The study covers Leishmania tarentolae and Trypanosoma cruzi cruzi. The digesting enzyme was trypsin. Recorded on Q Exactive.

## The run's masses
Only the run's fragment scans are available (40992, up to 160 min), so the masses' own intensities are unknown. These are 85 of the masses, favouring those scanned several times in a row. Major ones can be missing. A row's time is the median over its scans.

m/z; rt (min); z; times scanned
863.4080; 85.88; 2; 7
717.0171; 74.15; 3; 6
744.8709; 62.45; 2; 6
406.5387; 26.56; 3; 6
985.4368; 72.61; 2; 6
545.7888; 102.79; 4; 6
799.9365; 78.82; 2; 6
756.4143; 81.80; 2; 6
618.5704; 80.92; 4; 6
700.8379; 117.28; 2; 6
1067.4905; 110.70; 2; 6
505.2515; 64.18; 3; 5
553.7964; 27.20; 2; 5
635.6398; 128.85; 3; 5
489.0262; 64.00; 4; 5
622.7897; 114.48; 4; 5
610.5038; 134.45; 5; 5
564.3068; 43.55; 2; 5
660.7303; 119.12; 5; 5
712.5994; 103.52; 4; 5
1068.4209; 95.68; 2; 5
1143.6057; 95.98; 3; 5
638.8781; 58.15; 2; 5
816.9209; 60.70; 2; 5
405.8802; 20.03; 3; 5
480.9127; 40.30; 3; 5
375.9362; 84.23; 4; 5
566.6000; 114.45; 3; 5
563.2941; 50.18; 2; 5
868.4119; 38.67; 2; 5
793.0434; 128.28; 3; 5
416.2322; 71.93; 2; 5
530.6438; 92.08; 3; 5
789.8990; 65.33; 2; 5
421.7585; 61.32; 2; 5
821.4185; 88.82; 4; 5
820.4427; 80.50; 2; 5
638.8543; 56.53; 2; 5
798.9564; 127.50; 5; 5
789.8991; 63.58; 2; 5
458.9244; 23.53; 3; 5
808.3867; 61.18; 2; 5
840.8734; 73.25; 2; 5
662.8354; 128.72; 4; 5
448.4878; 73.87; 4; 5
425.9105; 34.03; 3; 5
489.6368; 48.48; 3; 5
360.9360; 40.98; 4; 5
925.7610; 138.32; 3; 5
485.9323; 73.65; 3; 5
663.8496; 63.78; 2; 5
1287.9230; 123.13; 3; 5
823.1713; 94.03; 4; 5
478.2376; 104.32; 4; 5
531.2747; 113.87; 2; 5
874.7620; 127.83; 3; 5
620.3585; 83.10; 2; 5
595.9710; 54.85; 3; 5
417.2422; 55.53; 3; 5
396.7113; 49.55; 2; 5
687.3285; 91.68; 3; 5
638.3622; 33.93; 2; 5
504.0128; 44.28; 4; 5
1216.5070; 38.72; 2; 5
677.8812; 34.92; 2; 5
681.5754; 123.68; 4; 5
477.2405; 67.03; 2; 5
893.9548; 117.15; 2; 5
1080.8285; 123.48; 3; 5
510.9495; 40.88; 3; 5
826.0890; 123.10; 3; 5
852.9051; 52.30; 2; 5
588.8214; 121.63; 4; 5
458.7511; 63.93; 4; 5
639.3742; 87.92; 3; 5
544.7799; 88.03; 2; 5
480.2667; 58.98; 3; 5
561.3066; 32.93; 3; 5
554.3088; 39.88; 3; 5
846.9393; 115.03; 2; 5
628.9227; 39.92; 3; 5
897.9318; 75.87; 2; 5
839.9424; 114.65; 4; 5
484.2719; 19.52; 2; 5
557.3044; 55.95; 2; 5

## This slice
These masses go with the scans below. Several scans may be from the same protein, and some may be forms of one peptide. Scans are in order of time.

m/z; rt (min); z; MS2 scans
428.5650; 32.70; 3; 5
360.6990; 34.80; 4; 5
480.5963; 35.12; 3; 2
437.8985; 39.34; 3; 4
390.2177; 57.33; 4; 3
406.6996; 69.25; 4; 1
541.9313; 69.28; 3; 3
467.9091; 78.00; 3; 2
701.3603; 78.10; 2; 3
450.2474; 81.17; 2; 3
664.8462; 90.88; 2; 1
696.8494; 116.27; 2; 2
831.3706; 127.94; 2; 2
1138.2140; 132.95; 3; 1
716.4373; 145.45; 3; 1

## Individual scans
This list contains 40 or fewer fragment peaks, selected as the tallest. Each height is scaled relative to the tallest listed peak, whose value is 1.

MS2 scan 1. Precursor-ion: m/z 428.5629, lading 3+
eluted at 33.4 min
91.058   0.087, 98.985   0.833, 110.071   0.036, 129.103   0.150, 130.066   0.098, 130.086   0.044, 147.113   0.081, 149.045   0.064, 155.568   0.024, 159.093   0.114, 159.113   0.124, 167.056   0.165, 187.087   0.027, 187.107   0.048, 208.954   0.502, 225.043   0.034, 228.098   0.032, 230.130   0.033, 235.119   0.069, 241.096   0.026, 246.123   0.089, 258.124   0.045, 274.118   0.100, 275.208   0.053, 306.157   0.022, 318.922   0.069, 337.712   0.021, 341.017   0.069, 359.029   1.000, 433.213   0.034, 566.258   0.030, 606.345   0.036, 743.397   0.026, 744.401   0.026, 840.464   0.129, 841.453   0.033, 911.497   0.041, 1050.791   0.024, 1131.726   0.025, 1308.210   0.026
Best hit: VSWAPHTTEKK, 99%
Annotated peaks:
m/z 147.113: y1
m/z 275.208: y2
m/z 606.345: y5
m/z 743.397: y6
m/z 840.464: y7
m/z 911.497: y8
m/z 187.107: b2
m/z 129.103: y1-H2O
m/z 130.086: y1-NH3
m/z 159.113: a2
m/z 110.071: immonium H
m/z 159.093: immonium W

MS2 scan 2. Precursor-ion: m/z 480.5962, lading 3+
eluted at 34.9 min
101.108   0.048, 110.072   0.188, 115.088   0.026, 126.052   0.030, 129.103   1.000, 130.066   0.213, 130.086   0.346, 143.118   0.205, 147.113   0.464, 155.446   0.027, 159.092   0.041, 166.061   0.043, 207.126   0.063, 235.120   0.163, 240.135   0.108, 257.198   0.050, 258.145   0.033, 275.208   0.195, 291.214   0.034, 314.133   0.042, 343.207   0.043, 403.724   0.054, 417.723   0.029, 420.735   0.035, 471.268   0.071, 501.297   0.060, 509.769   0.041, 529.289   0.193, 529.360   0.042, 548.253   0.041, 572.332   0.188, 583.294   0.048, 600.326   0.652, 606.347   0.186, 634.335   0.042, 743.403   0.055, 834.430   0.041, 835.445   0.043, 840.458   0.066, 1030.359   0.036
Against scan 1, this peptide measures about 156.10 Da heavier. Shared peaks include scan 1's y1, y2, y5, y6 and y7. Moved by the same mass: that scan's b2 to 343.207 (b3 here).
Best hit: RVSWAPHTTEKK, 99%
Annotated peaks:
m/z 147.113: y1
m/z 275.208: y2
m/z 606.347: y5
m/z 743.403: y6
m/z 840.458: y7
m/z 420.735: y7++
m/z 343.207: b3
m/z 529.289: b4
m/z 600.326: b5
m/z 417.723: b7++
m/z 583.294: b10++
m/z 129.103: y1-H2O
m/z 130.086: y1-NH3
m/z 257.198: y2-H2O
m/z 509.769: b9-H2O++
m/z 501.297: a4
m/z 572.332: a5
m/z 207.126: PH-CO internal
m/z 235.120: PH internal
m/z 240.135: EK-H2O internal
m/z 258.145: EK internal
m/z 101.108: immonium K
m/z 110.072: immonium H
m/z 159.092: immonium W

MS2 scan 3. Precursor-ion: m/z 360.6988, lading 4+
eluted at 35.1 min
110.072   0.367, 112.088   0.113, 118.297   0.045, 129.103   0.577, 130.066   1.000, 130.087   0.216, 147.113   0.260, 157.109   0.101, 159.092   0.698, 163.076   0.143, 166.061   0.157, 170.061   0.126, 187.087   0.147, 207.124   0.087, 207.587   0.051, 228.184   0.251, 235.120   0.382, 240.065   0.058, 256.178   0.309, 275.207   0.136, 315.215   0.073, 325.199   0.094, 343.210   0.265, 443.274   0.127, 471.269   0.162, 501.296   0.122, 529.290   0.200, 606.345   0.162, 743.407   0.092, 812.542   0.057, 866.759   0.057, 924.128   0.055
The same neutral mass as scan 2, at another charge and at about the same time. Recurring here: that scan's b3, b4, y1, y2, y5 and y6.
Best hit: RVSWAPHTTEKK, 99%
Annotated peaks:
m/z 147.113: y1
m/z 275.207: y2
m/z 606.345: y5
m/z 743.407: y6
m/z 256.178: b2
m/z 343.210: b3
m/z 529.290: b4
m/z 129.103: y1-H2O
m/z 130.087: y1-NH3
m/z 325.199: b3-H2O
m/z 228.184: a2
m/z 315.215: a3
m/z 501.296: a4
m/z 207.124: PH-CO internal
m/z 235.120: PH internal
m/z 110.072: immonium H
m/z 112.088: immonium R-NH3
m/z 159.092: immonium W

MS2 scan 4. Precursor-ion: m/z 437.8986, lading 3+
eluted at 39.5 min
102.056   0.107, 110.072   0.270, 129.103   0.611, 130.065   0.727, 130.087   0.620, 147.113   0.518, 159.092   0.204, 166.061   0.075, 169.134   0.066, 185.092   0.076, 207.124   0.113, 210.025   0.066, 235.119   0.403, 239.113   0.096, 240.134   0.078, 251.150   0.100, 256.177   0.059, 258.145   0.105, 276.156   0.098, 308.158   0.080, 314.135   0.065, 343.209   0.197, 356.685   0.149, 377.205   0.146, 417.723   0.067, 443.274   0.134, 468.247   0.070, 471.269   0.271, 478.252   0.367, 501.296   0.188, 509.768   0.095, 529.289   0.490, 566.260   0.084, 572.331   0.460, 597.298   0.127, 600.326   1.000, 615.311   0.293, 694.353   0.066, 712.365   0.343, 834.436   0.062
Relative to scan 3, the neutral mass is about 128.09 Da lighter. The peaks in common include that scan's b2, b3, b4 and y1. Shifted by that mass: scan 3's y5 to 478.252 (y4 here), y6 to 615.311 (y5 here).
Best hit: RVSWAPHTTEK, 99%
Annotated peaks:
m/z 147.113: y1
m/z 276.156: y2
m/z 377.205: y3
m/z 478.252: y4
m/z 615.311: y5
m/z 308.158: y5++
m/z 712.365: y6
m/z 356.685: y6++
m/z 256.177: b2
m/z 343.209: b3
m/z 529.289: b4
m/z 600.326: b5
m/z 834.436: b7
m/z 417.723: b7++
m/z 468.247: b8++
m/z 129.103: y1-H2O
m/z 130.087: y1-NH3
m/z 258.145: y2-H2O
m/z 597.298: y5-H2O
m/z 694.353: y6-H2O
m/z 509.768: b9-H2O++
m/z 501.296: a4
m/z 572.331: a5
m/z 207.124: PH-CO internal
m/z 235.119: PH internal
m/z 239.113: HT internal
m/z 566.260: PHTTE internal
m/z 102.056: immonium E
m/z 110.072: immonium H
m/z 159.092: immonium W

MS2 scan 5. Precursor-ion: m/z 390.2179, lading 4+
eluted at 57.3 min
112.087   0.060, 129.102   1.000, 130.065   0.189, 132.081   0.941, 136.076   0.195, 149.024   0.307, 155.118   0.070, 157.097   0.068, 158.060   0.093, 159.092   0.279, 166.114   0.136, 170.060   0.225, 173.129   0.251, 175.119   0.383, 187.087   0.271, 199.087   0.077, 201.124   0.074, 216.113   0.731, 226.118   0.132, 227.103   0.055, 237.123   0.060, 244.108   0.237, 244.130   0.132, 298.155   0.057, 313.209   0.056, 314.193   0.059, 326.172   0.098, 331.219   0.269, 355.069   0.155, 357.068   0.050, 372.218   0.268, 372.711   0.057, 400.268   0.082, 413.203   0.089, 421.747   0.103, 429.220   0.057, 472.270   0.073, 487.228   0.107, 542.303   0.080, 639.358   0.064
Best hit: not identified

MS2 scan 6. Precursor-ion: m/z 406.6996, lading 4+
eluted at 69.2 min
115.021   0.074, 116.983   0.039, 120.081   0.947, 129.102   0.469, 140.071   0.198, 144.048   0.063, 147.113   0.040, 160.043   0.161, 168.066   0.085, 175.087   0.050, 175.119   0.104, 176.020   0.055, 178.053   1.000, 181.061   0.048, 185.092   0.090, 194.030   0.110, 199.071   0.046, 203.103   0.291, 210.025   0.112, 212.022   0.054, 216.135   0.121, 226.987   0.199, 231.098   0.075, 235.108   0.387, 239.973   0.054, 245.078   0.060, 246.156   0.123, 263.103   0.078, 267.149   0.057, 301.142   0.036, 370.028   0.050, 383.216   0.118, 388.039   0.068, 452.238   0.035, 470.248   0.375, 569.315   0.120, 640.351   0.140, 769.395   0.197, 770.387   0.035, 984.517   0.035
Best hit: TEDFFSKEAVSHAR, 99%
Annotated peaks:
m/z 175.119: y1
m/z 246.156: y2
m/z 383.216: y3
m/z 470.248: y4
m/z 569.315: y5
m/z 640.351: y6
m/z 769.395: y7
m/z 984.517: y9
m/z 231.098: b2
m/z 452.238: y4-H2O
m/z 203.103: a2
m/z 120.081: immonium F

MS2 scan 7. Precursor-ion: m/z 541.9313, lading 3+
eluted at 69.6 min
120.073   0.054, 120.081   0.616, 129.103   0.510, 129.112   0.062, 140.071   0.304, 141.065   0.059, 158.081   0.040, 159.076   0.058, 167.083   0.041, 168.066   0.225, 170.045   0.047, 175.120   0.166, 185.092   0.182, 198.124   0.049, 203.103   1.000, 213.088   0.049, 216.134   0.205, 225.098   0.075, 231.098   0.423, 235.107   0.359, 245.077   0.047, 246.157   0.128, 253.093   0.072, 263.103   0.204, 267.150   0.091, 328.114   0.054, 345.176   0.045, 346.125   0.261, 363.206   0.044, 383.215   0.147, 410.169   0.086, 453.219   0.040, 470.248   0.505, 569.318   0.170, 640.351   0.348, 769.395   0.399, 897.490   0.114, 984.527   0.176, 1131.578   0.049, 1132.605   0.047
The same neutral mass as scan 6, in a different charge state and at about the same time. Recurring here: that scan's y1, y2, y3, y4, y5, y6, y7 and y9.
Best hit: TEDFFSKEAVSHAR, 99%
Annotated peaks:
m/z 175.120: y1
m/z 246.157: y2
m/z 383.215: y3
m/z 470.248: y4
m/z 569.318: y5
m/z 640.351: y6
m/z 769.395: y7
m/z 897.490: y8
m/z 984.527: y9
m/z 1131.578: y10
m/z 231.098: b2
m/z 346.125: b3
m/z 453.219: y4-NH3
m/z 213.088: b2-H2O
m/z 328.114: b3-H2O
m/z 203.103: a2
m/z 198.124: SK-H2O internal
m/z 216.134: SK internal
m/z 225.098: SH internal
m/z 235.107: FS internal
m/z 245.077: ED internal
m/z 263.103: DF internal
m/z 345.176: SKE internal
m/z 363.206: FSK internal
m/z 410.169: DFF internal
m/z 120.081: immonium F

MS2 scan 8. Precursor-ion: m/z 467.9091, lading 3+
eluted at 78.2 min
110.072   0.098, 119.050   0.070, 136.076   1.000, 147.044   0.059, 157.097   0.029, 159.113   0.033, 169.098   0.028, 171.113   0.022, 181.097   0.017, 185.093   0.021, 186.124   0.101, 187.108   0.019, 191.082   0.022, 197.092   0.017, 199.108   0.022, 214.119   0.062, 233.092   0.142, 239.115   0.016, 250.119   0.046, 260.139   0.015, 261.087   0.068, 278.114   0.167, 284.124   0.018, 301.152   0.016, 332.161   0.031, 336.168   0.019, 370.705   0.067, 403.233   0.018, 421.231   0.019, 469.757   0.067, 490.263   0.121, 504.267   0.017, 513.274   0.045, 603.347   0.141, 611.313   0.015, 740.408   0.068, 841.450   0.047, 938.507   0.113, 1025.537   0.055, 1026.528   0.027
Best hit: YNVSPTHLSLRD, 99%
Annotated peaks:
m/z 403.233: y3
m/z 490.263: y4
m/z 603.347: y5
m/z 740.408: y6
m/z 370.705: y6++
m/z 841.450: y7
m/z 421.231: y7++
m/z 938.507: y8
m/z 469.757: y8++
m/z 1025.537: y9
m/z 513.274: y9++
m/z 278.114: b2
m/z 504.267: y9-H2O++
m/z 611.313: y11-NH3++
m/z 261.087: b2-NH3
m/z 250.119: a2
m/z 157.097: SP-CO internal
m/z 159.113: VS-CO internal
m/z 169.098: VS-H2O internal
m/z 171.113: PT-CO internal
m/z 181.097: PT-H2O internal
m/z 185.093: SP internal
m/z 186.124: NV-CO internal
m/z 187.108: VS internal
m/z 199.108: PT internal
m/z 214.119: NV internal
m/z 239.115: TH internal
m/z 301.152: NVS internal
m/z 336.168: PTH internal
m/z 110.072: immonium H
m/z 136.076: immonium Y

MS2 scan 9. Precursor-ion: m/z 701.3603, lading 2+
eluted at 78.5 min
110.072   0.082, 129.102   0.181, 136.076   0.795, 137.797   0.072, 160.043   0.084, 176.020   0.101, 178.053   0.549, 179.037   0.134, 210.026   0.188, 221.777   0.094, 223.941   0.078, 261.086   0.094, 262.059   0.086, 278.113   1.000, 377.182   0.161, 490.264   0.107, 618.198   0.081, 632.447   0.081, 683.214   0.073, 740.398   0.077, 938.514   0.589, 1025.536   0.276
The same neutral mass as scan 8, at another charge and at about the same time. The peaks in common include that scan's b2, y4, y6, y8 and y9.
Best hit: YNVSPTHLSLRD, 90%
Annotated peaks:
m/z 490.264: y4
m/z 740.398: y6
m/z 938.514: y8
m/z 1025.536: y9
m/z 278.113: b2
m/z 377.182: b3
m/z 261.086: b2-NH3
m/z 110.072: immonium H
m/z 136.076: immonium Y

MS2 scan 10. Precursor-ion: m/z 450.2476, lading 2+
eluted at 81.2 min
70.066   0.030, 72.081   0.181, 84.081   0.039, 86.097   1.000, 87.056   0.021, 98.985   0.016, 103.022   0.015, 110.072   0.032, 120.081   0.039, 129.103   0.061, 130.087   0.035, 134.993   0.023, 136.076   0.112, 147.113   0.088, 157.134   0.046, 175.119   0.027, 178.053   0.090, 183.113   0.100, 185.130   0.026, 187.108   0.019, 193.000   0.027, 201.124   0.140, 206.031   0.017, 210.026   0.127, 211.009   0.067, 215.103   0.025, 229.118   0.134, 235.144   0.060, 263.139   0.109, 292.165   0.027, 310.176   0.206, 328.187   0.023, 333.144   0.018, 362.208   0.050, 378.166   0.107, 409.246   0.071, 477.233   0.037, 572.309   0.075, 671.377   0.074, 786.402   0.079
Best hit: LDVYVYK, 99%
Annotated peaks:
m/z 147.113: y1
m/z 310.176: y2
m/z 409.246: y3
m/z 572.309: y4
m/z 671.377: y5
m/z 786.402: y6
m/z 229.118: b2
m/z 328.187: b3
m/z 129.103: y1-H2O
m/z 130.087: y1-NH3
m/z 292.165: y2-H2O
m/z 201.124: a2
m/z 187.108: DV-CO internal
m/z 215.103: DV internal
m/z 235.144: VY-CO internal
m/z 263.139: VY internal
m/z 362.208: VYV internal
m/z 378.166: DVY internal
m/z 477.233: DVYV internal
m/z 72.081: immonium V
m/z 84.081: immonium K-NH3
m/z 86.097: immonium L/I
m/z 136.076: immonium Y

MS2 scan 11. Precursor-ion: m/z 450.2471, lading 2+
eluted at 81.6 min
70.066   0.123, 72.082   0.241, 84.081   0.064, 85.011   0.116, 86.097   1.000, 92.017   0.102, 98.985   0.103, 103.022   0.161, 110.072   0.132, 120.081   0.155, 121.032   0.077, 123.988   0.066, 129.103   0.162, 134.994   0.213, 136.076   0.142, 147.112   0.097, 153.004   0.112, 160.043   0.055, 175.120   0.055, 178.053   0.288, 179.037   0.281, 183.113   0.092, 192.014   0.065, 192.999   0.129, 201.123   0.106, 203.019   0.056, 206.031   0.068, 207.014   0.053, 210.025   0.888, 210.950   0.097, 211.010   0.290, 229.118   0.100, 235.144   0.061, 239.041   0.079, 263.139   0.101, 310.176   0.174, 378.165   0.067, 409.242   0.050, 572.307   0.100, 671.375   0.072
Same precursor as scan 10 and at about the same time. The peaks in common include scan 10's b2, y1, y2, y3, y4 and y5.
Best hit: LDVYVYK, 99%
Annotated peaks:
m/z 147.112: y1
m/z 310.176: y2
m/z 409.242: y3
m/z 572.307: y4
m/z 671.375: y5
m/z 229.118: b2
m/z 129.103: y1-H2O
m/z 201.123: a2
m/z 378.165: DVY internal
m/z 72.082: immonium V
m/z 84.081: immonium K-NH3
m/z 86.097: immonium L/I
m/z 136.076: immonium Y

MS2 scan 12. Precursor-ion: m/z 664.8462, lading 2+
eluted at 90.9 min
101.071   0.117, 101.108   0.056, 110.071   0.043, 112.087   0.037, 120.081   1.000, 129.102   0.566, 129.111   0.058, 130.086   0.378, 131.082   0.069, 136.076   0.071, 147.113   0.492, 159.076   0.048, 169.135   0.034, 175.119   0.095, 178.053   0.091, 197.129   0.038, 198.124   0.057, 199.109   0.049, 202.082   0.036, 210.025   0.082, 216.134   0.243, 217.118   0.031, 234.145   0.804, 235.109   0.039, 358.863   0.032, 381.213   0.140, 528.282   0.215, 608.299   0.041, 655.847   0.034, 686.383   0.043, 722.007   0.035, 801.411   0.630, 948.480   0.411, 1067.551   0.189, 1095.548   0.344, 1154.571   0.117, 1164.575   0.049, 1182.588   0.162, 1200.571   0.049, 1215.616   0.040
Best hit: LSVRTEDFFSK, 99%
Annotated peaks:
m/z 147.113: y1
m/z 234.145: y2
m/z 381.213: y3
m/z 528.282: y4
m/z 608.299: y10++
m/z 686.383: b6
m/z 801.411: b7
m/z 948.480: b8
m/z 1095.548: b9
m/z 1182.588: b10
m/z 129.102: y1-H2O
m/z 130.086: y1-NH3
m/z 216.134: y2-H2O
m/z 217.118: y2-NH3
m/z 1164.575: b10-H2O
m/z 1067.551: a9
m/z 655.847: p-H2O++
m/z 235.109: FS internal
m/z 101.108: immonium K
m/z 112.087: immonium R-NH3
m/z 120.081: immonium F

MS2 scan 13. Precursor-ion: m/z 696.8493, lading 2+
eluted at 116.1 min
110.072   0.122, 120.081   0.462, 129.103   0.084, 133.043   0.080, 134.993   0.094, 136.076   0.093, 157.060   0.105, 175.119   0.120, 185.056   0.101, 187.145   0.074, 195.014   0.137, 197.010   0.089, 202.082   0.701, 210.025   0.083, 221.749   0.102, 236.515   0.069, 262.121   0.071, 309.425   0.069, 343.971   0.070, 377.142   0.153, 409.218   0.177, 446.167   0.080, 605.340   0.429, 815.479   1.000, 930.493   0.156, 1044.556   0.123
Best hit: SNFNDPLPVSFR, 99%
Annotated peaks:
m/z 175.119: y1
m/z 409.218: y3
m/z 605.340: y5
m/z 815.479: y7
m/z 1044.556: y9
m/z 202.082: b2
m/z 185.056: b2-NH3
m/z 446.167: b4-NH3
m/z 262.121: NF internal
m/z 120.081: immonium F

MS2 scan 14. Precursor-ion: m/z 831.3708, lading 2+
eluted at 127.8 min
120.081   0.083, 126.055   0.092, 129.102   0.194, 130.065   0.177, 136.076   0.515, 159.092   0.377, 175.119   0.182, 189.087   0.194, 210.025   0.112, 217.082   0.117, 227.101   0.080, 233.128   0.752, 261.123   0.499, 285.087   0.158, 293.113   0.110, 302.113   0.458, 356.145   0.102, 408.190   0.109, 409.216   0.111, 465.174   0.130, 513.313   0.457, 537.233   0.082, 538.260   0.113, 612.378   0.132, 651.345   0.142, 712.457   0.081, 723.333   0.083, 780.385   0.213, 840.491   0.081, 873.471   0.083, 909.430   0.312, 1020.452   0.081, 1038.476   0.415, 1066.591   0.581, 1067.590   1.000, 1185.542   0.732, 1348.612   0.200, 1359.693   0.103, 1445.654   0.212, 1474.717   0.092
Best hit: SEPYFEEEIEAYR, 99%
Annotated peaks:
m/z 175.119: y1
m/z 409.216: y3
m/z 538.260: y4
m/z 651.345: y5
m/z 780.385: y6
m/z 909.430: y7
m/z 1038.476: y8
m/z 1185.542: y9
m/z 1348.612: y10
m/z 1445.654: y11
m/z 723.333: y11++
m/z 217.082: b2
m/z 1020.452: y8-H2O
m/z 189.087: a2
m/z 408.190: PYF internal
m/z 537.233: EPYF internal
m/z 120.081: immonium F
m/z 136.076: immonium Y
Probably mixed in: WDYEPEEVVPQLR (2+), giving b2 302.113, b3 465.174, y4 513.313, y5 612.378, y7 840.491, y9 1066.591

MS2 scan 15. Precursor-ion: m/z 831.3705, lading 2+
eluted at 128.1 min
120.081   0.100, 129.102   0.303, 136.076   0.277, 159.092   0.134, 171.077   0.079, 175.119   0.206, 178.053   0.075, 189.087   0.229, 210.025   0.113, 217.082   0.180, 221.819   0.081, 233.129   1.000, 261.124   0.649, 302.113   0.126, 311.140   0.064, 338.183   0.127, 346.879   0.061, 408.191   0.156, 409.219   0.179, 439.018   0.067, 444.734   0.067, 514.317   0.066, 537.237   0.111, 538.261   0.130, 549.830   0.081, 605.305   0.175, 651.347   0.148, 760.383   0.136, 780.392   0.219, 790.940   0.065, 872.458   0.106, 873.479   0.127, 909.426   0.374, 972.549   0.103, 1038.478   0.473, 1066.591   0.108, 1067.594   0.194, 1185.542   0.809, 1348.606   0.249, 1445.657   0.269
The same precursor as scan 14 and at about the same time. The peaks in common include that scan's y4, y5, y6, y7, y8, y9, y10 and y11.
Best hit: SEPYFEEEIEAYR, 99%
Annotated peaks:
m/z 175.119: y1
m/z 338.183: y2
m/z 409.219: y3
m/z 538.261: y4
m/z 651.347: y5
m/z 780.392: y6
m/z 909.426: y7
m/z 1038.478: y8
m/z 1185.542: y9
m/z 1348.606: y10
m/z 1445.657: y11
m/z 217.082: b2
m/z 189.087: a2
m/z 233.129: PY-CO internal
m/z 261.124: PY internal
m/z 311.140: YF internal
m/z 408.191: PYF internal
m/z 537.237: EPYF internal
m/z 120.081: immonium F
m/z 136.076: immonium Y
Probably mixed in: RGDYIPGIKVDGMDVLAVQEGTR (3+), giving b5 605.305, b8 872.458, y8 873.479, y9 972.549

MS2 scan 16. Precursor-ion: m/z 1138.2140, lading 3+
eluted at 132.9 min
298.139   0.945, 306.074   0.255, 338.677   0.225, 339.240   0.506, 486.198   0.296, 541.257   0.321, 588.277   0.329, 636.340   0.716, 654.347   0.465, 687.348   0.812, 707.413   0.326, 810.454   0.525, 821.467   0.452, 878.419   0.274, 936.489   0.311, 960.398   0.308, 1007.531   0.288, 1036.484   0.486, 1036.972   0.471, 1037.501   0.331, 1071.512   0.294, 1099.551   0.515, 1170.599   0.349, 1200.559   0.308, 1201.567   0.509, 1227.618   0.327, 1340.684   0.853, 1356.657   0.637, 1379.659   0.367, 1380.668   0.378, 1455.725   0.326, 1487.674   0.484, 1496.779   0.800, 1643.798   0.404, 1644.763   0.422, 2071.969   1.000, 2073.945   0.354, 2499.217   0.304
Best hit: no peptide assigned
Several fragments fit a peptide of similar m/z: IGPVGTEPTQFNVPAEMGMVEQYDNLQYKR (3+), giving b7 654.347, y6 821.467, y7 936.489, y8 1099.551, y9 1227.618, b13 1340.684, y10 1356.657, y11 1455.725, y17 2071.969

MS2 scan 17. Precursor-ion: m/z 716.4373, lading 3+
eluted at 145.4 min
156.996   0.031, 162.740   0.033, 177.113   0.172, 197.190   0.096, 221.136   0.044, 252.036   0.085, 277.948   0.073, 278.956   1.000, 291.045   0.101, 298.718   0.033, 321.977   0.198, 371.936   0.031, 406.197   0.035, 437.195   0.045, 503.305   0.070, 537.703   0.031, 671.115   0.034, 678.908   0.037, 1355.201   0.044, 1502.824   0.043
Best hit: no peptide assigned

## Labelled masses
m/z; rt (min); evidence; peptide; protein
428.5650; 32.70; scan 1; VSWAPHTTEKK; Uncharacterized protein (A0A640KF99)
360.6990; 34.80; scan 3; RVSWAPHTTEKK; Uncharacterized protein (A0A640KF99)
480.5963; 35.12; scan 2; RVSWAPHTTEKK; Uncharacterized protein (A0A640KF99)
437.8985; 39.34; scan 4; RVSWAPHTTEK; Uncharacterized protein (A0A640KF99)
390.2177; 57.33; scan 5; unknown; -
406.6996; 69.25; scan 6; TEDFFSKEAVSHAR; Uncharacterized protein (A0A640KF99)
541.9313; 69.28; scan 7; TEDFFSKEAVSHAR; Uncharacterized protein (A0A640KF99)
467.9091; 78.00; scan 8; YNVSPTHLSLRD; Uncharacterized protein (A0A640KF99)
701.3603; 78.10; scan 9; YNVSPTHLSLRD; Uncharacterized protein (A0A640KF99)
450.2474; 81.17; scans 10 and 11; LDVYVYK; Uncharacterized protein (A0A640KF99)
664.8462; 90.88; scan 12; LSVRTEDFFSK; Uncharacterized protein (A0A640KF99)
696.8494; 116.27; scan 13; SNFNDPLPVSFR; Uncharacterized protein (A0A640KF99)
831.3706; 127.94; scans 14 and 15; SEPYFEEEIEAYR; Uncharacterized protein (A0A640KF99)
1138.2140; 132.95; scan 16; unknown; -
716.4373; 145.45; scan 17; unknown; -

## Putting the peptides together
- Scans 1, 2, 3, 4, 6, 7, 8, 9, 10, 11, 12, 13, 14 and 15: 9 peptides of Uncharacterized protein (LtaPh_1802151, A0A640KF99). These scans cover residues 32-61, 71-95 and 100-118 of its 118 residues.